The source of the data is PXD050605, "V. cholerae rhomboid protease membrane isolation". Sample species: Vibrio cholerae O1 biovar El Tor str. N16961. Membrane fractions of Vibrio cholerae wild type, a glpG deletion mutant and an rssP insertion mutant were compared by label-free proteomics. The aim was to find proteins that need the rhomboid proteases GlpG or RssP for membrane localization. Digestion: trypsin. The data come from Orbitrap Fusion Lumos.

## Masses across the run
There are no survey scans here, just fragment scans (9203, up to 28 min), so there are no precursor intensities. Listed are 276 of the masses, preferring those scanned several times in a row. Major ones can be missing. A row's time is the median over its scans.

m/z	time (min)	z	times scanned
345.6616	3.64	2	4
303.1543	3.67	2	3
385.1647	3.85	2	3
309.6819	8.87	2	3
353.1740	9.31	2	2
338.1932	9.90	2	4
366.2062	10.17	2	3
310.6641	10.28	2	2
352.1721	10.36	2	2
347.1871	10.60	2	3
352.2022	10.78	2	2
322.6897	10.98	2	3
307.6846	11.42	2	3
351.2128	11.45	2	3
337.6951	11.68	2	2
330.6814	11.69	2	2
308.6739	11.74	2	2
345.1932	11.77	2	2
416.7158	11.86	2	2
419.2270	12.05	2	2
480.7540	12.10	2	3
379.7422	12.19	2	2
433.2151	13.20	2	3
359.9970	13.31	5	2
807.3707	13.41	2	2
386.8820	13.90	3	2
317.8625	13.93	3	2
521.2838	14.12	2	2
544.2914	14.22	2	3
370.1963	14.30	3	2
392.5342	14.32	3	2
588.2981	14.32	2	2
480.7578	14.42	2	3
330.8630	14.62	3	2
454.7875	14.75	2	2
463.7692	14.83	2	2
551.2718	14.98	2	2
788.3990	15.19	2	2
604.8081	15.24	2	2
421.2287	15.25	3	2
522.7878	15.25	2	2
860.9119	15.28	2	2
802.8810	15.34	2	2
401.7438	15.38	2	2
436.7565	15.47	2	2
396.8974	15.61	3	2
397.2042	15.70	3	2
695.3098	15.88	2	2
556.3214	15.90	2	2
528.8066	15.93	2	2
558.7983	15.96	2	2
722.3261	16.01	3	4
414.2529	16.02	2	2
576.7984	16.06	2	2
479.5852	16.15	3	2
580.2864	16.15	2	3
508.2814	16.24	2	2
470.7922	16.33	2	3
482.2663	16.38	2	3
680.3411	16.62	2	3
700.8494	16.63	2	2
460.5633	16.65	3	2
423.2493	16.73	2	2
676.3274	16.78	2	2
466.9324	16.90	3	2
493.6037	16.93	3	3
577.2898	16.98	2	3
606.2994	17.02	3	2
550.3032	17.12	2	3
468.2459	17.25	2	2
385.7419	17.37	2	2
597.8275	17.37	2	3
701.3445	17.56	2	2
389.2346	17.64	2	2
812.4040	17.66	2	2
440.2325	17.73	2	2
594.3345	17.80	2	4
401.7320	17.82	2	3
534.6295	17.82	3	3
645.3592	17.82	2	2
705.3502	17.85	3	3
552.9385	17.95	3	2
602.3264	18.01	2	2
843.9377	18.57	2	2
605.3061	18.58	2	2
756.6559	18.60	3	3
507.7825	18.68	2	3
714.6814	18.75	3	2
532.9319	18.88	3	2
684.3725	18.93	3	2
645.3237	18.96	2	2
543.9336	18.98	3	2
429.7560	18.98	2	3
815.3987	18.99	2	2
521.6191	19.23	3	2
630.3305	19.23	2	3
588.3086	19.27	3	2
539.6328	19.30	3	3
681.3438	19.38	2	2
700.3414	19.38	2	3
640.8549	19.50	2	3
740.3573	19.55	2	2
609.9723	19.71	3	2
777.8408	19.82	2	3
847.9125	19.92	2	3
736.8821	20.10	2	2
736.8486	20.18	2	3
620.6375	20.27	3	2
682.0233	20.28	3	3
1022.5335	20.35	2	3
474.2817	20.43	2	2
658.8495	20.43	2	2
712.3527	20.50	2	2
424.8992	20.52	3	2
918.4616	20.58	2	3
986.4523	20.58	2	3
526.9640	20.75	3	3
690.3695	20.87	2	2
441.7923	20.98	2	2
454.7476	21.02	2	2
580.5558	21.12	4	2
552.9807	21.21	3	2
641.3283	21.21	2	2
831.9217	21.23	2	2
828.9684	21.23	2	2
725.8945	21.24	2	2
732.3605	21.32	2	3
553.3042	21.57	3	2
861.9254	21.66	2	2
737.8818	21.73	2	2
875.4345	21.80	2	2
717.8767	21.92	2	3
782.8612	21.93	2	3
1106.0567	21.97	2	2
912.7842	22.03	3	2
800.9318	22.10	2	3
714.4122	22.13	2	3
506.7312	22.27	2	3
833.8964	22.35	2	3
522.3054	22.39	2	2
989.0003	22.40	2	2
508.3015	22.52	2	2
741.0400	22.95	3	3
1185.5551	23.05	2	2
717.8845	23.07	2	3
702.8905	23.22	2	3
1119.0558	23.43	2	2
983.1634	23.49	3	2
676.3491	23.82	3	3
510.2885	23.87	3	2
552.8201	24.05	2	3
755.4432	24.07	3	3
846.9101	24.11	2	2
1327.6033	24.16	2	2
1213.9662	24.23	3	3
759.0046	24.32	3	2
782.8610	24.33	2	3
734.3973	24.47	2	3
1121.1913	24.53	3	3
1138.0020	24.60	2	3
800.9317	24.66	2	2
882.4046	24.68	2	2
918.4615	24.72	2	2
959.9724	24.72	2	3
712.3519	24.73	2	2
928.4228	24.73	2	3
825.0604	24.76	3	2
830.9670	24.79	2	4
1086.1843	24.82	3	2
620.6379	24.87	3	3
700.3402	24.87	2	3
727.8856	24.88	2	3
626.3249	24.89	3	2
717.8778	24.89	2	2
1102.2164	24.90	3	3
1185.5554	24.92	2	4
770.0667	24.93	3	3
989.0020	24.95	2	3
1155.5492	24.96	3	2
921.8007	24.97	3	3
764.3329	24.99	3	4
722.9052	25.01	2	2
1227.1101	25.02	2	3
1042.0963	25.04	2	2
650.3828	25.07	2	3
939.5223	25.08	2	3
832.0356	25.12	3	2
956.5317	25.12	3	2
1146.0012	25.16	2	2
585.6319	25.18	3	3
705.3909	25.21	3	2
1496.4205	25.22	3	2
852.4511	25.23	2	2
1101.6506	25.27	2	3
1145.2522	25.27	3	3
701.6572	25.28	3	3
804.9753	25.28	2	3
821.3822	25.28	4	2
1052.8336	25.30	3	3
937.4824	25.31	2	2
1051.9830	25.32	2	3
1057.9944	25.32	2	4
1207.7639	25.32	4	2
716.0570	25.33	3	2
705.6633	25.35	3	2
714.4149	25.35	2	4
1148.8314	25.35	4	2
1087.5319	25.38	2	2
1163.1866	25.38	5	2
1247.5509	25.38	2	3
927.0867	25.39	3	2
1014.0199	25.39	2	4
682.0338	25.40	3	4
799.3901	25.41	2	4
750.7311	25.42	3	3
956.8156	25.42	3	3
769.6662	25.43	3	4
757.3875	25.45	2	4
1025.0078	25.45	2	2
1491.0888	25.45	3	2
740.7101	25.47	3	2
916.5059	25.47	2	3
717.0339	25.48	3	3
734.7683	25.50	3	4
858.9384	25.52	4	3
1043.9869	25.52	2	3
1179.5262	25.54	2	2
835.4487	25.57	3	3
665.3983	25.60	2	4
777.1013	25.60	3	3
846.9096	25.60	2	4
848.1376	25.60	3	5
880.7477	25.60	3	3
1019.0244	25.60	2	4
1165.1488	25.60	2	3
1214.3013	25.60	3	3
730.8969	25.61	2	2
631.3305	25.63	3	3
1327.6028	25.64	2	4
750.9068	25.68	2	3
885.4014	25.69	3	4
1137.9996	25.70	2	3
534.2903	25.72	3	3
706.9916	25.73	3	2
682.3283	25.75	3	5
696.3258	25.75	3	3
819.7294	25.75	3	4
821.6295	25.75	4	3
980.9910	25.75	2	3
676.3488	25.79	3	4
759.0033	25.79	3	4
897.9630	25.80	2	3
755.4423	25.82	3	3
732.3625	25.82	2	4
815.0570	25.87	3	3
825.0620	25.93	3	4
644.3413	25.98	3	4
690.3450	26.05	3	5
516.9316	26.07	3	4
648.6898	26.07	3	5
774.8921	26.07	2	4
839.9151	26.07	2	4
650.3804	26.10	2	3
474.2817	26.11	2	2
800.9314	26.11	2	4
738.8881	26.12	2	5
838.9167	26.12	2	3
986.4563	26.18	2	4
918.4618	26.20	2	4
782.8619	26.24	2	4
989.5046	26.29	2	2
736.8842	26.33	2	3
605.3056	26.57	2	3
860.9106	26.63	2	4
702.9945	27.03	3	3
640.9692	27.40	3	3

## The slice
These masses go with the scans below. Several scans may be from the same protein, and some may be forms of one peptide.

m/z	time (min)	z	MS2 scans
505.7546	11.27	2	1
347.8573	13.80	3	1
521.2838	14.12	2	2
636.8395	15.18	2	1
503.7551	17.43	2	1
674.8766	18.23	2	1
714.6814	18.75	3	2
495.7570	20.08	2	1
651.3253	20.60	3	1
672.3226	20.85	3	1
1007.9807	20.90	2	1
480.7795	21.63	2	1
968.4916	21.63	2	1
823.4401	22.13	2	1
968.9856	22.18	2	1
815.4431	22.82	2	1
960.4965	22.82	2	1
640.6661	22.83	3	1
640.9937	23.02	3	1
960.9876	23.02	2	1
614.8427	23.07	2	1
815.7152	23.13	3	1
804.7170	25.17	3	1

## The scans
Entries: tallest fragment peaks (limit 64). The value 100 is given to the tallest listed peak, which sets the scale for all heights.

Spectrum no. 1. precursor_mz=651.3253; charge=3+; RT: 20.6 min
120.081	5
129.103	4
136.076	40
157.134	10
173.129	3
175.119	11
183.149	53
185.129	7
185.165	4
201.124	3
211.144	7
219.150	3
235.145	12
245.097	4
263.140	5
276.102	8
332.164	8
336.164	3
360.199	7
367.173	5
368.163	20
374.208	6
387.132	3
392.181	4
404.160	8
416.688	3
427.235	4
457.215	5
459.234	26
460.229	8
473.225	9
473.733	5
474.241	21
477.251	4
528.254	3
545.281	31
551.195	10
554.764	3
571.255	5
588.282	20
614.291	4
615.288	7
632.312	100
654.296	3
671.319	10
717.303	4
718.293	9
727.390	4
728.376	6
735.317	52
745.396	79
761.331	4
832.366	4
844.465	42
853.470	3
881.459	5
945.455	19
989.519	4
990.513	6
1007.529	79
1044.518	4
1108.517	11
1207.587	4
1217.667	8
Sequence: ALM[+15.9949]QQM[+15.9949]PIYVLSANGQR
Chance of being right: 90%
Source protein: Serine/threonine kinase YeaG (VC_1872, Q9KQX5)
Fragment annotation: [(136.08, "Y immonium"), (157.13, "a2"), (173.13, "internal LS-CO"), (175.12, "y1"), (183.15, "internal PI-CO"), (185.13, "b2"), (201.12, "internal LS"), (211.14, "internal PI"), (235.15, "internal YV-CO"), (245.10, "internal M[+15.9949]P"), (263.14, "internal YV"), (276.10, "internal M[+15.9949]Q"), (332.16, "b3"), (360.20, "y3"), (374.21, "internal PIY"), (404.16, "internal M[+15.9949]QQ"), (457.22, "y4-NH3"), (474.24, "y4"), (528.25, "y5-NH3"), (545.28, "y5"), (551.20, "internal M[+15.9949]QQM[+15.9949]"), (571.26, "b5-NH3"), (588.28, "b5"), (615.29, "y6-NH3"), (632.31, "y6"), (671.32, "b6-CH4SO"), (717.30, "b6-H2O"), (718.29, "b6-NH3"), (727.39, "y7-H2O"), (728.38, "y7-NH3"), (735.32, "b6"), (745.40, "y7"), (832.37, "b7"), (844.47, "y8"), (881.46, "b8-CH4SO"), (945.46, "b8"), (989.52, "y9-H2O"), (1007.53, "y9"), (1044.52, "b9-CH4SO"), (1108.52, "b9"), (1207.59, "b10"), (1217.67, "y11")]

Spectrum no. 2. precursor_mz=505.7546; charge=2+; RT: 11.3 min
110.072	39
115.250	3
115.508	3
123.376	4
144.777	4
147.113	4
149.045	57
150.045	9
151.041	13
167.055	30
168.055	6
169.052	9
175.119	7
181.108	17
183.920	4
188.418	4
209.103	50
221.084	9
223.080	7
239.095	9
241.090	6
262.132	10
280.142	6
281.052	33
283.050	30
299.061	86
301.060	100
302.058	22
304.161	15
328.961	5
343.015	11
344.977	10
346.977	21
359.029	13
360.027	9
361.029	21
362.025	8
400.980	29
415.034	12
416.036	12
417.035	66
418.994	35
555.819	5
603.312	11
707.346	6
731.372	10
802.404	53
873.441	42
Sequence: HAAQGLEER
Chance of being right: 99%
Source protein: Serine/threonine kinase YeaG (VC_1872, Q9KQX5)
Fragment annotation: [(110.07, "H immonium"), (175.12, "y1"), (181.11, "a2"), (209.10, "b2"), (262.13, "b3-H2O"), (280.14, "b3"), (304.16, "y2"), (603.31, "y5"), (707.35, "b7"), (731.37, "y6"), (802.40, "y7"), (873.44, "y8")]

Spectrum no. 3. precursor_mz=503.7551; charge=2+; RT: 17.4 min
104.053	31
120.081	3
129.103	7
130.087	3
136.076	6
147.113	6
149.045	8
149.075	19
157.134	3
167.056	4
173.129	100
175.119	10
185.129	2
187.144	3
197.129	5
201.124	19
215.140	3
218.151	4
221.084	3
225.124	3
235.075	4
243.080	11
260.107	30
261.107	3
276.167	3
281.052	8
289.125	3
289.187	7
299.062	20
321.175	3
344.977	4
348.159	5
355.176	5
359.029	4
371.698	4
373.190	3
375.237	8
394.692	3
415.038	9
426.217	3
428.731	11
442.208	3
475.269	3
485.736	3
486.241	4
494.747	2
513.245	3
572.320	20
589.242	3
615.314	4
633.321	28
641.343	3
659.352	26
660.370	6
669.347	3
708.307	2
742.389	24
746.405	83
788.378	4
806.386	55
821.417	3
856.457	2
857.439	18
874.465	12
Sequence: SIM[+15.9949]SPWAAK
Chance of being right: 99%
Source protein: Serine/threonine kinase YeaG (VC_1872, Q9KQX5)
Fragment annotation: [(104.05, "M immonium"), (129.10, "y1-H2O"), (130.09, "y1-NH3"), (147.11, "y1"), (173.13, "a2"), (201.12, "b2"), (218.15, "y2"), (235.08, "internal M[+15.9949]S"), (289.19, "y3"), (321.18, "y6-H2O++"), (348.16, "b3"), (355.18, "internal PWA"), (394.69, "y7-H2O++"), (426.22, "internal PWAA"), (442.21, "internal SPWA"), (475.27, "y4"), (494.75, "precursor-H2O++"), (572.32, "y5"), (641.34, "y6-H2O"), (659.35, "y6"), (742.39, "y7-CH4SO"), (788.38, "y7-H2O"), (806.39, "y7")]

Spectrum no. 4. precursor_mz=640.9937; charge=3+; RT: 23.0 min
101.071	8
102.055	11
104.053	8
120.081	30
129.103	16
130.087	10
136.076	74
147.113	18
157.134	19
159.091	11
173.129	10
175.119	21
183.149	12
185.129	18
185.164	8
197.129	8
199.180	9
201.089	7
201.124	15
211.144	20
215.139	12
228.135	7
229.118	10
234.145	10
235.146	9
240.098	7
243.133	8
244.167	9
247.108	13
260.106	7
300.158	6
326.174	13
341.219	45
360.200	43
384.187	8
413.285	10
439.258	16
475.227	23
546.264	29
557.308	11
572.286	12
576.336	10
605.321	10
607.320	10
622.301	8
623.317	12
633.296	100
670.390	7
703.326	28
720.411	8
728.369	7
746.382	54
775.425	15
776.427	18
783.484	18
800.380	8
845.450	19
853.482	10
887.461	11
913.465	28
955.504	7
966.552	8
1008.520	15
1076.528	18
Against scan 1, the neutral mass is about 30.99 Da lighter. The peaks in common include scan 1's b2, y1 and y3.
Sequence: ALMQQMPIYVLSAN[+0.9840]GQR
Chance of being right: 99%
Source protein: Serine/threonine kinase YeaG (VC_1872, Q9KQX5)
Fragment annotation: [(101.07, "Q immonium"), (104.05, "M immonium"), (136.08, "Y immonium"), (157.13, "a2"), (173.13, "internal LS-CO"), (175.12, "y1"), (183.15, "internal PI-CO"), (185.13, "b2"), (201.12, "internal LS"), (211.14, "internal PI"), (260.11, "internal MQ"), (360.20, "y3"), (475.23, "y4"), (546.26, "y5"), (572.29, "b5"), (633.30, "y6"), (703.33, "b6"), (728.37, "y7-H2O"), (746.38, "y7"), (800.38, "b7"), (845.45, "y8"), (913.47, "b8"), (1008.52, "y9"), (1076.53, "b9")]

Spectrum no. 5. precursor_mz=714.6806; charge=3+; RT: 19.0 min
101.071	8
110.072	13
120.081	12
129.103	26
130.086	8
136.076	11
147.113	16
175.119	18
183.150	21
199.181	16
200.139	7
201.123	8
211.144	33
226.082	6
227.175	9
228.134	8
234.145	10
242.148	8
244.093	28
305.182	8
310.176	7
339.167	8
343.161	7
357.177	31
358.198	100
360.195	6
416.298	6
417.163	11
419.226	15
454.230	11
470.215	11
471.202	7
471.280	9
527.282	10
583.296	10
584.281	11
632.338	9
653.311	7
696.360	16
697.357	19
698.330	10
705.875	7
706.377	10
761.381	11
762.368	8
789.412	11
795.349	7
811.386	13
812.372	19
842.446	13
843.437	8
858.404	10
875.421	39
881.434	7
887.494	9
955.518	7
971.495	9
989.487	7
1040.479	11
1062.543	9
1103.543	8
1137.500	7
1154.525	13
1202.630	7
Sequence: unknown
Part of the spectrum fits: FNHAINNLDNINENVNASK (3+), giving y1 147.11, y2 234.15, y3 305.18, y4 419.23, b4 470.22, b5 583.30, y6 632.34, y7 761.38, b7 811.39, y8 875.42

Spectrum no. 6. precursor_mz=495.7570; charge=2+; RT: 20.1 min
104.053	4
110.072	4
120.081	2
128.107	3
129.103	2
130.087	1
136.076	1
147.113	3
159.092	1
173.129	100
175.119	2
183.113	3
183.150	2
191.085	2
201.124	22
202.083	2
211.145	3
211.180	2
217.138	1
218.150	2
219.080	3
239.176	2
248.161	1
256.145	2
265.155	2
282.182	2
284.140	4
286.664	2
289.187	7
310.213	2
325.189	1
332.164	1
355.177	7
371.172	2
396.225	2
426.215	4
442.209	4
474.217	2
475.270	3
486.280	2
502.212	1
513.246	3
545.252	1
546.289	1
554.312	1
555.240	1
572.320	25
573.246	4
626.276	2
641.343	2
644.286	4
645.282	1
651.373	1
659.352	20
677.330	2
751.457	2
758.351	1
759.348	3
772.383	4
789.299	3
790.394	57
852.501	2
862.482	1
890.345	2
Relative to scan 3, the neutral mass is about 16.00 Da lighter. Recurring here: scan 3's b2, y1, y2, y3, y4, y5 and y6. Shifted by that mass: that scan's b3 to 332.16, y7 to 790.39.
Sequence: SIMSPWAAK
Chance of being right: 99%
Source protein: Serine/threonine kinase YeaG (VC_1872, Q9KQX5)
Fragment annotation: [(104.05, "M immonium"), (129.10, "y1-H2O"), (130.09, "y1-NH3"), (147.11, "y1"), (159.09, "W immonium"), (173.13, "a2"), (183.11, "b2-H2O"), (191.09, "internal MS-CO"), (201.12, "b2"), (218.15, "y2"), (219.08, "internal MS"), (256.15, "internal PW-CO"), (284.14, "internal PW"), (286.66, "y5++"), (289.19, "y3"), (332.16, "b3"), (355.18, "internal PWA"), (371.17, "internal SPW"), (426.22, "internal PWAA"), (442.21, "internal SPWA"), (475.27, "y4"), (502.21, "internal MSPW"), (572.32, "y5"), (641.34, "y6-H2O"), (659.35, "y6"), (772.38, "y7-H2O"), (790.39, "y7")]

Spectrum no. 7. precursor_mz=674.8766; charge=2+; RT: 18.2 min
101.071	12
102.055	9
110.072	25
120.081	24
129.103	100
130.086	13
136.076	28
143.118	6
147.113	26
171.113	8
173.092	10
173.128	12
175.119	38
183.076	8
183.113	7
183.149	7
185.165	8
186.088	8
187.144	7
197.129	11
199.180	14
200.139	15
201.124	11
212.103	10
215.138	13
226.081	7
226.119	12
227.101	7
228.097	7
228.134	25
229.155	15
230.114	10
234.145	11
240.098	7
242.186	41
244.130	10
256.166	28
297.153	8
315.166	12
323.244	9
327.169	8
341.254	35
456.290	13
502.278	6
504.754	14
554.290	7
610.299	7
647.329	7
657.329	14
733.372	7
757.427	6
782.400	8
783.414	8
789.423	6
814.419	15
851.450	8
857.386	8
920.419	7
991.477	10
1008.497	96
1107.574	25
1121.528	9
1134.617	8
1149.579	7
Sequence: LKVPENSSLFSK
Chance of being right: 90%
Source protein: Serine/threonine kinase YeaG (VC_1872, Q9KQX5)
Fragment annotation: [(102.06, "E immonium"), (120.08, "F immonium"), (129.10, "y1-H2O"), (130.09, "y1-NH3"), (147.11, "y1"), (234.15, "y2"), (242.19, "b2"), (323.24, "b3-H2O"), (341.25, "b3"), (504.75, "y9++"), (554.29, "y10++"), (782.40, "y7"), (991.48, "y9-NH3"), (1008.50, "y9"), (1107.57, "y10")]

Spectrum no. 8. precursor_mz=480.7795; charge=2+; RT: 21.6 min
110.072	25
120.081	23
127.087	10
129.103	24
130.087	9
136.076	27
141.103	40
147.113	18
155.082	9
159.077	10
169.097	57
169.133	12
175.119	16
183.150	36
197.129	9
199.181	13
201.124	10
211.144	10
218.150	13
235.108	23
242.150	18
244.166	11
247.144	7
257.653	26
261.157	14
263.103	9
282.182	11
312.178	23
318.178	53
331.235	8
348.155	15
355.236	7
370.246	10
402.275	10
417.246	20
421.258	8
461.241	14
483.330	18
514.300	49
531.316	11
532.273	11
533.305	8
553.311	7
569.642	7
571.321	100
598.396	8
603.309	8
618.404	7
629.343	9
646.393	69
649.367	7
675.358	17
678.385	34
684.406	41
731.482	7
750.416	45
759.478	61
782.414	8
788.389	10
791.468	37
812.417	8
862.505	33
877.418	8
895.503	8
Sequence: YLLGPVGGGK
Chance of being right: 99%
Source protein: Serine/threonine kinase YeaG (VC_1872, Q9KQX5)
Fragment annotation: [(129.10, "y1-H2O"), (130.09, "y1-NH3"), (136.08, "Y immonium"), (147.11, "y1"), (257.65, "y6++"), (261.16, "y3"), (318.18, "y4"), (417.25, "y5"), (514.30, "y6"), (571.32, "y7"), (684.41, "y8")]

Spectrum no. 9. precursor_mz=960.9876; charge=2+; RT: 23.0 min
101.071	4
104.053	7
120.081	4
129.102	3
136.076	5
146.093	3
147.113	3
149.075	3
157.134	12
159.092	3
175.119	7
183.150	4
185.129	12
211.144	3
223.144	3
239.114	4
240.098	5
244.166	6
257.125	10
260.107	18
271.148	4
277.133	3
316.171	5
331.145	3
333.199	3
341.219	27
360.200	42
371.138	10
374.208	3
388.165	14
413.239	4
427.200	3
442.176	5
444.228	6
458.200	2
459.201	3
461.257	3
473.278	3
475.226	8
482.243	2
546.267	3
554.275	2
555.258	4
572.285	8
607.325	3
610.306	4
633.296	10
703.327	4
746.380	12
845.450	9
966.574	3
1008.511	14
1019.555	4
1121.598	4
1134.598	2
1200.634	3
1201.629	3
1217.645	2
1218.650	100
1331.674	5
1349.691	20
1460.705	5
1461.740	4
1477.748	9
Same neutral mass as scan 4, at another charge and at about the same time. Shared peaks include scan 4's y1, y3, y4, y5, y6, y7, y8 and y9.
Sequence: ALMQQMPIYVLSAN[+0.9840]GQR
Chance of being right: 99%
Source protein: Serine/threonine kinase YeaG (VC_1872, Q9KQX5)
Fragment annotation: [(101.07, "Q immonium"), (104.05, "M immonium"), (136.08, "Y immonium"), (157.13, "a2"), (175.12, "y1"), (183.15, "internal PI-CO"), (185.13, "b2"), (211.14, "internal PI"), (257.13, "internal QQ"), (260.11, "internal MQ"), (316.17, "b3"), (360.20, "y3"), (374.21, "internal PIY"), (388.17, "internal MQQ"), (427.20, "b4-NH3"), (444.23, "b4"), (458.20, "y4-NH3"), (473.28, "internal PIYV"), (475.23, "y4"), (546.27, "y5"), (554.28, "b5-H2O"), (555.26, "b5-NH3"), (572.29, "b5"), (633.30, "y6"), (703.33, "b6"), (746.38, "y7"), (845.45, "y8"), (1008.51, "y9"), (1121.60, "y10"), (1200.63, "y11-H2O"), (1201.63, "y11-NH3"), (1218.65, "y11"), (1331.67, "y12-H2O"), (1349.69, "y12"), (1477.75, "y13")]

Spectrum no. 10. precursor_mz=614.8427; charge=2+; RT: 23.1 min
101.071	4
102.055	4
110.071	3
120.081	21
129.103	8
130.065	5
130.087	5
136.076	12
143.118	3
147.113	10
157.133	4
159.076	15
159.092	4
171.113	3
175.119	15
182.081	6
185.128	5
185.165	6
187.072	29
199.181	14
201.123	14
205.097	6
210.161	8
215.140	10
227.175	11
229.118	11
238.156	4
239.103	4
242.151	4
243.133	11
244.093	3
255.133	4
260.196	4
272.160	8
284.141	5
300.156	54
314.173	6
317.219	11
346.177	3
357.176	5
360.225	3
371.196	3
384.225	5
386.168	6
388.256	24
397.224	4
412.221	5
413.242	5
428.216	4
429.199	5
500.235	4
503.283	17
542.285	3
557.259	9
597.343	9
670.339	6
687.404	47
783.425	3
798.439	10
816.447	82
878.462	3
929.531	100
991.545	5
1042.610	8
Sequence: DAILEAIDAGIK
Chance of being right: 99%
Source protein: Succinate--CoA ligase [ADP-forming] subunit alpha (sucD, Q9KQB6)
Fragment annotation: [(102.06, "E immonium"), (129.10, "y1-H2O"), (130.09, "y1-NH3"), (143.12, "internal GI-CO"), (147.11, "y1"), (157.13, "internal AI-CO"), (159.08, "a2"), (171.11, "internal GI"), (185.13, "internal AI"), (187.07, "b2"), (199.18, "internal IL-CO"), (201.12, "internal ID-CO"), (215.14, "internal LE-CO"), (227.18, "internal IL"), (229.12, "internal ID"), (242.15, "internal AGI"), (243.13, "internal LE"), (244.09, "internal DAG"), (260.20, "y2"), (272.16, "a3"), (300.16, "b3"), (314.17, "internal LEA"), (317.22, "y3"), (357.18, "internal IDAG"), (371.20, "internal AIDA"), (388.26, "y4"), (413.24, "b4"), (429.20, "internal EAID"), (503.28, "y5"), (542.29, "b5"), (687.40, "y7"), (798.44, "y8-H2O"), (816.45, "y8"), (929.53, "y9"), (1042.61, "y10")]

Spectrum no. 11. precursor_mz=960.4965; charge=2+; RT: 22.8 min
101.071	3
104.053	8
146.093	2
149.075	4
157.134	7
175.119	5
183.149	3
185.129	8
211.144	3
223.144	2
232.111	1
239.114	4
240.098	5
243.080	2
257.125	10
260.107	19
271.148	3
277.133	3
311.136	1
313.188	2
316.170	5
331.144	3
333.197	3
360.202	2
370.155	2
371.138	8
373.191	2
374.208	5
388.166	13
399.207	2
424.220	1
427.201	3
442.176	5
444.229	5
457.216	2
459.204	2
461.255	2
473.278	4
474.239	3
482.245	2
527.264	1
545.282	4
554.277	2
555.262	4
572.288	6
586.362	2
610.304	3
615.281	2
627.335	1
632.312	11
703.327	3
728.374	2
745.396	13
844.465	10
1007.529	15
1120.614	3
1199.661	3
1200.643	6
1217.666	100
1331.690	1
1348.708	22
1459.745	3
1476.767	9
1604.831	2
Compared with scan 4, this peptide measures about 0.98 Da lighter. Recurring here: that scan's b2, b5, b6, y1 and y3. Shifted by that mass: scan 4's y4 to 474.24, y5 to 545.28, y6 to 632.31, y7 to 745.40, y8 to 844.47.
Sequence: ALMQQMPIYVLSANGQR
Chance of being right: 99%
Source protein: Serine/threonine kinase YeaG (VC_1872, Q9KQX5)
Fragment annotation: [(101.07, "Q immonium"), (104.05, "M immonium"), (157.13, "a2"), (175.12, "y1"), (183.15, "internal PI-CO"), (185.13, "b2"), (211.14, "internal PI"), (232.11, "internal MQ-CO"), (257.13, "internal QQ"), (260.11, "internal MQ"), (316.17, "b3"), (360.20, "y3"), (373.19, "internal LMQ"), (374.21, "internal PIY"), (388.17, "internal MQQ"), (427.20, "b4-NH3"), (444.23, "b4"), (457.22, "y4-NH3"), (473.28, "internal PIYV"), (474.24, "y4"), (545.28, "y5"), (554.28, "b5-H2O"), (555.26, "b5-NH3"), (572.29, "b5"), (586.36, "internal PIYVL"), (615.28, "y6-NH3"), (632.31, "y6"), (703.33, "b6"), (728.37, "y7-NH3"), (745.40, "y7"), (844.47, "y8"), (1007.53, "y9"), (1120.61, "y10"), (1199.66, "y11-H2O"), (1200.64, "y11-NH3"), (1217.67, "y11"), (1331.69, "y12-NH3"), (1348.71, "y12"), (1459.75, "y13-NH3"), (1476.77, "y13"), (1604.83, "y14")]

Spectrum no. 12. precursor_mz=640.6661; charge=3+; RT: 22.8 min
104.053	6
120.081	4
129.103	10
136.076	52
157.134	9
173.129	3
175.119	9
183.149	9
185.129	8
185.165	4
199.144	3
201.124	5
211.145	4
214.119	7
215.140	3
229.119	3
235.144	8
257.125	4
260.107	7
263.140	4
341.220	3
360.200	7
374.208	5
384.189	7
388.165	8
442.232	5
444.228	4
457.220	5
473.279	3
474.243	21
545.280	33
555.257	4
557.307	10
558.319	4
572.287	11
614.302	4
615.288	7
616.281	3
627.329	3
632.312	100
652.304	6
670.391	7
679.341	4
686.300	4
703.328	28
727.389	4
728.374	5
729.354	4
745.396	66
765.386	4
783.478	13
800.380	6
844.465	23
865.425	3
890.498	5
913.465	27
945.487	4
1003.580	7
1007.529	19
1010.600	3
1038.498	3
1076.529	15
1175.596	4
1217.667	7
The same neutral mass as scan 11, at another charge and at about the same time. Shared peaks include that scan's y3, y4, y5, y6, y7, y8, y9 and y11.
Sequence: ALMQQMPIYVLSANGQR
Chance of being right: 99%
Source protein: Serine/threonine kinase YeaG (VC_1872, Q9KQX5)
Fragment annotation: [(104.05, "M immonium"), (136.08, "Y immonium"), (157.13, "a2"), (173.13, "internal LS-CO"), (175.12, "y1"), (183.15, "internal PI-CO"), (185.13, "b2"), (201.12, "internal LS"), (211.15, "internal PI"), (235.14, "internal YV-CO"), (257.13, "internal QQ"), (260.11, "internal MQ"), (263.14, "internal YV"), (360.20, "y3"), (374.21, "internal PIY"), (388.17, "internal MQQ"), (444.23, "b4"), (457.22, "y4-NH3"), (473.28, "internal PIYV"), (474.24, "y4"), (545.28, "y5"), (555.26, "b5-NH3"), (572.29, "b5"), (614.30, "y6-H2O"), (615.29, "y6-NH3"), (632.31, "y6"), (686.30, "b6-NH3"), (703.33, "b6"), (727.39, "y7-H2O"), (728.37, "y7-NH3"), (745.40, "y7"), (800.38, "b7"), (844.47, "y8"), (913.47, "b8"), (1007.53, "y9"), (1076.53, "b9"), (1175.60, "b10"), (1217.67, "y11")]

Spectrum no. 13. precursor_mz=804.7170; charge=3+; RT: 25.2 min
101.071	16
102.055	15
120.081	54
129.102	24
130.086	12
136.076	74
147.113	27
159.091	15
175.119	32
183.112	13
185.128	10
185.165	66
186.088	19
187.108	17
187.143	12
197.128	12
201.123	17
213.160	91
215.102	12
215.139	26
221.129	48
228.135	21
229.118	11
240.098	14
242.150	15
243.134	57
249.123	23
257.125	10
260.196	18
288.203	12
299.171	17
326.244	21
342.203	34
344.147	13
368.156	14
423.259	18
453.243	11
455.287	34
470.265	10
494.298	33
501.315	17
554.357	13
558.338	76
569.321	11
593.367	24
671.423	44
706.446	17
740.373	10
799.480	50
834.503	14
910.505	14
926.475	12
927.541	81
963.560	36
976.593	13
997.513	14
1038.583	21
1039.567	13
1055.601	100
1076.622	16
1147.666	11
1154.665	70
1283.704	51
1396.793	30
Sequence: TFEDFYGM[+15.9949]EEAIEQIVAYLK
Chance of being right: 99%
Source protein: Serine/threonine kinase YeaG (VC_1872, Q9KQX5)
Fragment annotation: [(101.07, "Q immonium"), (102.06, "E immonium"), (120.08, "F immonium"), (129.10, "y1-H2O"), (130.09, "y1-NH3"), (136.08, "Y immonium"), (147.11, "y1"), (221.13, "a2"), (249.12, "b2"), (260.20, "y2"), (368.16, "internal FYG"), (423.26, "y3"), (494.30, "y4"), (593.37, "y5"), (706.45, "y6"), (834.50, "y7"), (963.56, "y8"), (1076.62, "y9"), (1147.67, "y10")]
Probable second peptide in the scan: LVLEVQQQLGGGVIR (2+), giving y1 175.12, b2 213.16, y2 288.20, b3 326.24, b4 455.29, y5 501.32, b5 554.36, y6 558.34, y7 671.42, y8 799.48, y9 927.54, y11 1154.67, y12 1283.70, y13 1396.79

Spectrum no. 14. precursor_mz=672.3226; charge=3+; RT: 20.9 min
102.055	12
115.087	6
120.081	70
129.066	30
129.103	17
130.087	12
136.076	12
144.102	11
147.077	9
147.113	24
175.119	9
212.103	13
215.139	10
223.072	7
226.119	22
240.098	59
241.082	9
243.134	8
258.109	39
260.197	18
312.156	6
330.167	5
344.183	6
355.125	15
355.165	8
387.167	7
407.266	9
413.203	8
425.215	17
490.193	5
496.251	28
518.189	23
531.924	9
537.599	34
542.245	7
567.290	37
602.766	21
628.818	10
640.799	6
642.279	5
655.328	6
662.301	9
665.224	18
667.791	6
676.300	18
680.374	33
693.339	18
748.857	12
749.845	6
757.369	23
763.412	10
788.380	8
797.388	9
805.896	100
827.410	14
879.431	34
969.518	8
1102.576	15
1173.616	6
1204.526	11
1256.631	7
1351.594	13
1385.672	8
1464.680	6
Sequence: EQFPQETADRYNEFLK
Chance of being right: 99%
Source protein: Serine/threonine kinase YeaG (VC_1872, Q9KQX5)
Fragment annotation: [(102.06, "a1"), (120.08, "F immonium"), (129.10, "y1-H2O"), (130.09, "y1-NH3"), (136.08, "Y immonium"), (147.11, "y1"), (226.12, "internal PQ"), (240.10, "b2-H2O"), (241.08, "b2-NH3"), (258.11, "b2"), (260.20, "y2"), (355.17, "internal PQE"), (387.17, "b3-H2O"), (407.27, "y3"), (537.60, "y13+++"), (628.82, "y10++"), (642.28, "internal PQETAD"), (693.34, "y11++"), (748.86, "y12-NH3++"), (757.37, "y12++"), (797.39, "y13-NH3++"), (805.90, "y13++"), (879.43, "y14++"), (969.52, "y7"), (1256.63, "y10"), (1385.67, "y11")]

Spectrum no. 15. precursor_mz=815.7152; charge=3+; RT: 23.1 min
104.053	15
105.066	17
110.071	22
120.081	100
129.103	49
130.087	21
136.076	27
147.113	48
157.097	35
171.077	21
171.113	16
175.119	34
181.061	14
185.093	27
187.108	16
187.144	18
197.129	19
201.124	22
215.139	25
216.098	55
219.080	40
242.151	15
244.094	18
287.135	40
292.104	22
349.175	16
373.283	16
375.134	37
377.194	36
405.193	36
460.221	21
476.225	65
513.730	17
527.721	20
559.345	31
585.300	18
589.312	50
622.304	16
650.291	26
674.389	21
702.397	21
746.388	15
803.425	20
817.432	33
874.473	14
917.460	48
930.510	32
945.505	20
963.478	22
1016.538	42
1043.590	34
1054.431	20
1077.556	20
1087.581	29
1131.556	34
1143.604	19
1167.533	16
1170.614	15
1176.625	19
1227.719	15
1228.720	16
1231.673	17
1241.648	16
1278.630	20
Sequence: SPVNDHPFC[+57.0215]LFDVNEDGELLK
Chance of being right: 99%
Source protein: Serine/threonine kinase YeaG (VC_1872, Q9KQX5)
Fragment annotation: [(110.07, "H immonium"), (120.08, "F immonium"), (129.10, "y1-H2O"), (130.09, "y1-NH3"), (147.11, "y1"), (157.10, "a2"), (185.09, "b2"), (187.14, "y3++"), (373.28, "y3"), (527.72, "b9++"), (559.35, "y5"), (650.29, "b6"), (803.43, "y7"), (917.46, "y8"), (1016.54, "y9"), (1054.43, "b9"), (1131.56, "y10"), (1167.53, "b10"), (1278.63, "y11")]

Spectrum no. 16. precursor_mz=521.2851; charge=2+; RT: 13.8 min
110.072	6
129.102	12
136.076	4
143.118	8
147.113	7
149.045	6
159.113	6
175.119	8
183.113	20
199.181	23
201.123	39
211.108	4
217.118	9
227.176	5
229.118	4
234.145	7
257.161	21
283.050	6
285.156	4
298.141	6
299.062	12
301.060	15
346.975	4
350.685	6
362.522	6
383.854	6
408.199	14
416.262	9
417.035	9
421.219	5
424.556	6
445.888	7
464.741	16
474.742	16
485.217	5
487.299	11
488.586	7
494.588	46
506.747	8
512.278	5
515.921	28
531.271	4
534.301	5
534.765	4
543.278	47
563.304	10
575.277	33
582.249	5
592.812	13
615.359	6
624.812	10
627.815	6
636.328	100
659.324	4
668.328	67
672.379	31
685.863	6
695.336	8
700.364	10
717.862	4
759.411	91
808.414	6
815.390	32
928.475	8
Sequence: LLDHSELSK
Chance of being right: 90%
Source protein: Serine/threonine kinase YeaG (VC_1872, Q9KQX5)
Fragment annotation: [(110.07, "H immonium"), (129.10, "y1-H2O"), (147.11, "y1"), (199.18, "a2"), (217.12, "y2-NH3"), (227.18, "b2"), (234.15, "y2"), (350.69, "y6++"), (408.20, "y7++"), (464.74, "y8++"), (512.28, "precursor-H2O++"), (563.30, "y5"), (695.34, "b6"), (700.36, "y6"), (808.41, "b7"), (815.39, "y7"), (928.48, "y8")]

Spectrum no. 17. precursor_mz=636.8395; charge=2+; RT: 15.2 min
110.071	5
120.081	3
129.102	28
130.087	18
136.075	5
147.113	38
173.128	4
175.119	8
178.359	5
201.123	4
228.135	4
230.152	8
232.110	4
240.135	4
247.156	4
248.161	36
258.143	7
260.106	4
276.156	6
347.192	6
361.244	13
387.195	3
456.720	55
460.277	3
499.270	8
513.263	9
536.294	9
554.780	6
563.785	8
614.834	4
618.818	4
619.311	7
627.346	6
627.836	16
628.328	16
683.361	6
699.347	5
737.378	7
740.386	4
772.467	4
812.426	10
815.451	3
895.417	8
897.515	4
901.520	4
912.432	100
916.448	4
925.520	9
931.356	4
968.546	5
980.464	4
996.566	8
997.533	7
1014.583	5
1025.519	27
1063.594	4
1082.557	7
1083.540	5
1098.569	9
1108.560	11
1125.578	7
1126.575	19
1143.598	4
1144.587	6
Sequence: RLHEFGGDITK
Chance of being right: 99%
Source protein: Serine/threonine kinase YeaG (VC_1872, Q9KQX5)
Fragment annotation: [(110.07, "H immonium"), (120.08, "F immonium"), (129.10, "y1-H2O"), (130.09, "y1-NH3"), (147.11, "y1"), (230.15, "y2-H2O"), (248.16, "y2"), (258.14, "y5-H2O++"), (361.24, "y3"), (456.72, "b8++"), (513.26, "b9++"), (536.29, "b4"), (554.78, "b10-H2O++"), (563.79, "b10++"), (627.84, "precursor-H2O++"), (628.33, "precursor-NH3++"), (683.36, "b5"), (737.38, "y7"), (740.39, "b6"), (895.42, "b8-NH3"), (912.43, "b8"), (1025.52, "b9"), (1098.57, "y10-H2O"), (1108.56, "b10-H2O"), (1126.58, "b10")]

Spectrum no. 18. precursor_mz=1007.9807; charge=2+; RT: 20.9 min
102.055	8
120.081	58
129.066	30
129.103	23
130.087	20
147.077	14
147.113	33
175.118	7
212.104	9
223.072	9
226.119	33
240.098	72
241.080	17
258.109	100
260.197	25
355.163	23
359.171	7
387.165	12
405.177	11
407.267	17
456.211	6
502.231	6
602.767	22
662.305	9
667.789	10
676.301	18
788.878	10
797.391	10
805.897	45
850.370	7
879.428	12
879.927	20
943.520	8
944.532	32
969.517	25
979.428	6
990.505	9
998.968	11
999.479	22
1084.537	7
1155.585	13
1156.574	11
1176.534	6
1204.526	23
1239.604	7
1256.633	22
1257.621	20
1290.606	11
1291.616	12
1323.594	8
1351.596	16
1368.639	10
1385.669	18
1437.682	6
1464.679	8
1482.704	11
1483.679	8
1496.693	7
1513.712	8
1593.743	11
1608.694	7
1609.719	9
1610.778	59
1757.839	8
The same neutral mass as scan 14, in a different charge state and at about the same time. Shared peaks include scan 14's y1, y2, y3, y7, y10, y11, y13++ and y14++.
Sequence: EQFPQETADRYNEFLK
Chance of being right: 99%
Source protein: Serine/threonine kinase YeaG (VC_1872, Q9KQX5)
Fragment annotation: [(102.06, "a1"), (120.08, "F immonium"), (129.10, "y1-H2O"), (130.09, "y1-NH3"), (147.11, "y1"), (226.12, "internal PQ"), (240.10, "b2-H2O"), (241.08, "b2-NH3"), (258.11, "b2"), (260.20, "y2"), (355.16, "internal PQE"), (387.17, "b3-H2O"), (405.18, "b3"), (407.27, "y3"), (456.21, "internal PQET"), (502.23, "b4"), (797.39, "y13-NH3++"), (805.90, "y13++"), (879.43, "y14++"), (879.93, "y14++ 13C"), (969.52, "y7"), (998.97, "precursor-H2O++"), (999.48, "precursor-NH3++"), (1084.54, "y8"), (1155.59, "y9"), (1239.60, "y10-NH3"), (1256.63, "y10"), (1368.64, "y11-NH3"), (1385.67, "y11"), (1496.69, "y12-NH3"), (1513.71, "y12"), (1593.74, "y13-NH3"), (1608.69, "b13"), (1610.78, "y13"), (1757.84, "y14")]

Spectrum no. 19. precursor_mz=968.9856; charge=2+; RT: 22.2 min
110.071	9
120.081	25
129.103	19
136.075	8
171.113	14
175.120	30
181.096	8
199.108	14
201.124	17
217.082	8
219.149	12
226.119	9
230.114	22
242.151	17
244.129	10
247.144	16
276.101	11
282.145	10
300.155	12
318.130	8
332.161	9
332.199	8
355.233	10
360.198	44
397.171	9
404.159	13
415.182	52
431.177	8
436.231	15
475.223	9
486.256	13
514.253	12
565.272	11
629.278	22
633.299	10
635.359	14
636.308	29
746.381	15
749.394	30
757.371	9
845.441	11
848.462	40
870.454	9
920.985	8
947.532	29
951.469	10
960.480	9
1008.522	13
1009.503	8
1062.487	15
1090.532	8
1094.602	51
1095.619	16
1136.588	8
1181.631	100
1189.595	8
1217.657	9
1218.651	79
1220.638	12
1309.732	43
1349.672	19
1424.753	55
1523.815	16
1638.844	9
Compared with scan 1, the neutral mass is about 15.00 Da lighter. Shared peaks include scan 1's b3, y1 and y3.
Sequence: ALM[+15.9949]QQMPIYVLSAN[+0.9840]GQR
Chance of being right: 98%
Source protein: Serine/threonine kinase YeaG (VC_1872, Q9KQX5)
Fragment annotation: [(136.08, "Y immonium"), (175.12, "y1"), (332.16, "b3"), (360.20, "y3"), (404.16, "internal M[+15.9949]QQ"), (475.22, "y4"), (633.30, "y6"), (746.38, "y7"), (845.44, "y8"), (960.48, "precursor-NH3++"), (1008.52, "y9"), (1218.65, "y11"), (1349.67, "y12")]

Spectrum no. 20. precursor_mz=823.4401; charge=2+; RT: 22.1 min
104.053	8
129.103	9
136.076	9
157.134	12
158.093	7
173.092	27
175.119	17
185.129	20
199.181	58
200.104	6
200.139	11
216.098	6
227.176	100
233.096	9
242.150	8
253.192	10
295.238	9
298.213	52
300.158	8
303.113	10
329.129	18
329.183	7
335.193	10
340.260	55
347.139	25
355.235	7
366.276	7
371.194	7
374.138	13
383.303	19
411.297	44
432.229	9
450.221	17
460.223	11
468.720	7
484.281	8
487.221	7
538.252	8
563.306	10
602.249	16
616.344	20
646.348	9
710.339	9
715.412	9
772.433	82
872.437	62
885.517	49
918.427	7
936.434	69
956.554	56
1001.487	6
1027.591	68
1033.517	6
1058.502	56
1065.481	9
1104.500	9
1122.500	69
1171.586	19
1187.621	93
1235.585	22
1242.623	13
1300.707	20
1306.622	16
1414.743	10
Sequence: LLLAIGEPEM[+15.9949]IDTSK
Chance of being right: 99%
Source protein: Serine/threonine kinase YeaG (VC_1872, Q9KQX5)
Fragment annotation: [(104.05, "M immonium"), (129.10, "y1-H2O"), (199.18, "a2"), (227.18, "b2"), (242.15, "internal AIG"), (298.21, "internal LLA"), (300.16, "internal IGE"), (335.19, "y3"), (340.26, "b3"), (355.24, "internal LAIG"), (371.19, "internal AIGE"), (374.14, "internal PEM[+15.9949]"), (383.30, "a4"), (411.30, "b4"), (450.22, "y4"), (468.72, "y8++"), (487.22, "internal PEM[+15.9949]I"), (563.31, "y5"), (602.25, "internal PEM[+15.9949]ID"), (710.34, "y6"), (872.44, "y8-CH4SO"), (918.43, "y8-H2O"), (936.43, "y8"), (1001.49, "y9-CH4SO"), (1058.50, "y10-CH4SO"), (1065.48, "y9"), (1122.50, "y10"), (1171.59, "y11-CH4SO"), (1235.59, "y11"), (1242.62, "y12-CH4SO"), (1306.62, "y12")]

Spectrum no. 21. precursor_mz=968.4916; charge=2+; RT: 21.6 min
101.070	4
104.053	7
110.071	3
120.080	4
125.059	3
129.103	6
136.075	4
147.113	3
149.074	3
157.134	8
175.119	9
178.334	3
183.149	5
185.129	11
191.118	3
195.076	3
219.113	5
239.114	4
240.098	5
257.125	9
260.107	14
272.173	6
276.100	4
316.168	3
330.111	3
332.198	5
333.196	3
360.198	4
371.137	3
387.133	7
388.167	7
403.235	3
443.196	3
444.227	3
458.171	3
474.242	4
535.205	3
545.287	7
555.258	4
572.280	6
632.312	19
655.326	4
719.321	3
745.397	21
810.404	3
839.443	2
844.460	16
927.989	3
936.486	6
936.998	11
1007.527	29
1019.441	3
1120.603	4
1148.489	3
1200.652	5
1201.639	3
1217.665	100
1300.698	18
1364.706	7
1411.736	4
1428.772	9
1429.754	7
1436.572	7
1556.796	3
Relative to scan 1, this peptide measures about 15.99 Da lighter. The peaks in common include that scan's y1, y3, y4, y6, y7, y8, y9 and y11. Shifted by that mass: that scan's b6 to 719.32.
Sequence: ALMQQM[+15.9949]PIYVLSANGQR
Chance of being right: 99%
Source protein: Serine/threonine kinase YeaG (VC_1872, Q9KQX5)
Fragment annotation: [(101.07, "Q immonium"), (104.05, "M immonium"), (136.08, "Y immonium"), (157.13, "a2"), (175.12, "y1"), (185.13, "b2"), (257.13, "internal QQ"), (260.11, "internal MQ"), (276.10, "internal QM[+15.9949]"), (316.17, "b3"), (360.20, "y3"), (388.17, "internal MQQ"), (444.23, "b4"), (474.24, "y4"), (555.26, "b5-NH3"), (572.28, "b5"), (632.31, "y6"), (655.33, "b6-CH4SO"), (719.32, "b6"), (745.40, "y7"), (844.46, "y8"), (1007.53, "y9"), (1120.60, "y10"), (1200.65, "y11-NH3"), (1217.67, "y11"), (1300.70, "y12-CH4SO"), (1364.71, "y12")]
Probable second peptide in the scan: AFLAVC[+57.0215]QEC[+57.0215]EDELTPR (2+), giving b2 219.11, y2 272.17, b3 332.20, b4 403.24, y8 1019.44, y9 1148.49, y11 1436.57

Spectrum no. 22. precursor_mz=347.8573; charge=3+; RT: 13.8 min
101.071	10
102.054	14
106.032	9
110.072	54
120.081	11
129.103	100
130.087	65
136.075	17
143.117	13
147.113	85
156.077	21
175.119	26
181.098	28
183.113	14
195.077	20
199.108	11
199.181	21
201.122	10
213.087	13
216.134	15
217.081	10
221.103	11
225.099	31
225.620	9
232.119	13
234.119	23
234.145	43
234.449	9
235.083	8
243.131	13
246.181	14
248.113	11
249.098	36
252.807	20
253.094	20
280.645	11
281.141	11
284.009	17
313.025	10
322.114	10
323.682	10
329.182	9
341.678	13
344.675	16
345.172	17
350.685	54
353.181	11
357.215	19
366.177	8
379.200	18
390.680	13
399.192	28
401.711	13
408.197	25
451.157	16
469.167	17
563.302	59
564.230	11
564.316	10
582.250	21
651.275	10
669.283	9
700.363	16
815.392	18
The same neutral mass as scan 16, in a different charge state and at about the same time. Recurring here: that scan's y1, y2, y5, y6, y6++, y7 and y7++.
Sequence: LLDHSELSK
Chance of being right: 98%
Source protein: Serine/threonine kinase YeaG (VC_1872, Q9KQX5)
Fragment annotation: [(102.05, "E immonium"), (110.07, "H immonium"), (129.10, "y1-H2O"), (130.09, "y1-NH3"), (147.11, "y1"), (199.18, "a2"), (216.13, "y2-H2O"), (234.15, "y2"), (341.68, "y6-H2O++"), (350.69, "y6++"), (366.18, "internal LDH"), (399.19, "y7-H2O++"), (408.20, "y7++"), (469.17, "internal DHSE"), (563.30, "y5"), (700.36, "y6"), (815.39, "y7")]

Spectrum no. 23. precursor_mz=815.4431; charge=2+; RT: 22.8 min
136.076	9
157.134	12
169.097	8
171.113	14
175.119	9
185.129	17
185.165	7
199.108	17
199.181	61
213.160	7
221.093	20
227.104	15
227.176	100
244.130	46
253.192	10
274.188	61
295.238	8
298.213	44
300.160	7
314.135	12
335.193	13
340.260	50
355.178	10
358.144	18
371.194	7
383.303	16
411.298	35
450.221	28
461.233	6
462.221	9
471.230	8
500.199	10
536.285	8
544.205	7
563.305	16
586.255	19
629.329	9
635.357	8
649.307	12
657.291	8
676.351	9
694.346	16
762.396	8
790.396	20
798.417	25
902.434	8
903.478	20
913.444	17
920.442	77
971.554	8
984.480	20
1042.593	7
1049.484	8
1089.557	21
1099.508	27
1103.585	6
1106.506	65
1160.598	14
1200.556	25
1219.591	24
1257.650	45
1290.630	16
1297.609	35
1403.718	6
Relative to scan 20, the neutral mass is about 15.99 Da lighter. Recurring here: that scan's b2, b3, b4, y3, y4 and y5. Moved by the same mass: scan 20's y6 to 694.35, y8 to 920.44, y9 to 1049.48, y10 to 1106.51, y11 to 1219.59.
Sequence: LLLAIGEPEMIDTSK
Chance of being right: 99%
Source protein: Serine/threonine kinase YeaG (VC_1872, Q9KQX5)
Fragment annotation: [(199.18, "a2"), (227.18, "b2"), (298.21, "internal LLA"), (335.19, "y3"), (340.26, "b3"), (358.14, "internal PEM"), (371.19, "internal AIGE"), (383.30, "a4"), (411.30, "b4"), (450.22, "y4"), (471.23, "internal PEMI"), (563.31, "y5"), (586.26, "internal PEMID"), (694.35, "y6"), (902.43, "y8-H2O"), (920.44, "y8"), (1049.48, "y9"), (1106.51, "y10"), (1219.59, "y11"), (1290.63, "y12"), (1403.72, "y13")]

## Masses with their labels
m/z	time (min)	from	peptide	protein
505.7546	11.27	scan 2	HAAQGLEER	Serine/threonine kinase YeaG (Q9KQX5)
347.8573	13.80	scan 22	LLDHSELSK	Serine/threonine kinase YeaG (Q9KQX5)
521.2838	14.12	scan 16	LLDHSELSK	Serine/threonine kinase YeaG (Q9KQX5)
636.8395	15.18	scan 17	RLHEFGGDITK	Serine/threonine kinase YeaG (Q9KQX5)
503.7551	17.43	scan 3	SIM[+15.9949]SPWAAK	Serine/threonine kinase YeaG (Q9KQX5)
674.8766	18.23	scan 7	LKVPENSSLFSK	Serine/threonine kinase YeaG (Q9KQX5)
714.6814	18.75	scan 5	not assigned	-
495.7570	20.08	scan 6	SIMSPWAAK	Serine/threonine kinase YeaG (Q9KQX5)
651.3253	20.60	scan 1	ALM[+15.9949]QQM[+15.9949]PIYVLSANGQR	Serine/threonine kinase YeaG (Q9KQX5)
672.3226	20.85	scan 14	EQFPQETADRYNEFLK	Serine/threonine kinase YeaG (Q9KQX5)
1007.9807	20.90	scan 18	EQFPQETADRYNEFLK	Serine/threonine kinase YeaG (Q9KQX5)
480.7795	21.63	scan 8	YLLGPVGGGK	Serine/threonine kinase YeaG (Q9KQX5)
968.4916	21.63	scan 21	ALMQQM[+15.9949]PIYVLSANGQR	Serine/threonine kinase YeaG (Q9KQX5)
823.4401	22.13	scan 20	LLLAIGEPEM[+15.9949]IDTSK	Serine/threonine kinase YeaG (Q9KQX5)
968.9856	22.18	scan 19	ALM[+15.9949]QQMPIYVLSAN[+0.9840]GQR	Serine/threonine kinase YeaG (Q9KQX5)
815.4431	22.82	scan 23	LLLAIGEPEMIDTSK	Serine/threonine kinase YeaG (Q9KQX5)
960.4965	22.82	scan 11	ALMQQMPIYVLSANGQR	Serine/threonine kinase YeaG (Q9KQX5)
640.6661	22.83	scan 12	ALMQQMPIYVLSANGQR	Serine/threonine kinase YeaG (Q9KQX5)
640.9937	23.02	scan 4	ALMQQMPIYVLSAN[+0.9840]GQR	Serine/threonine kinase YeaG (Q9KQX5)
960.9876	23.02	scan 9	ALMQQMPIYVLSAN[+0.9840]GQR	Serine/threonine kinase YeaG (Q9KQX5)
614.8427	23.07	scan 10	DAILEAIDAGIK	sucD
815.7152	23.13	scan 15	SPVNDHPFC[+57.0215]LFDVNEDGELLK	Serine/threonine kinase YeaG (Q9KQX5)
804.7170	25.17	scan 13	TFEDFYGM[+15.9949]EEAIEQIVAYLK	Serine/threonine kinase YeaG (Q9KQX5)

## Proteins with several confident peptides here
- Scans 1, 2, 3, 4, 6, 7, 8, 9, 11, 12, 13, 14, 15, 16, 17, 18, 19, 20, 21, 22 and 23: 11 peptides of Serine/threonine kinase YeaG (VC_1872, Q9KQX5). These scans cover residues 42-56, 74-102, 107-116, 125-162, 174-193, 345-353, 373-384 and 457-472 of its 644 residues.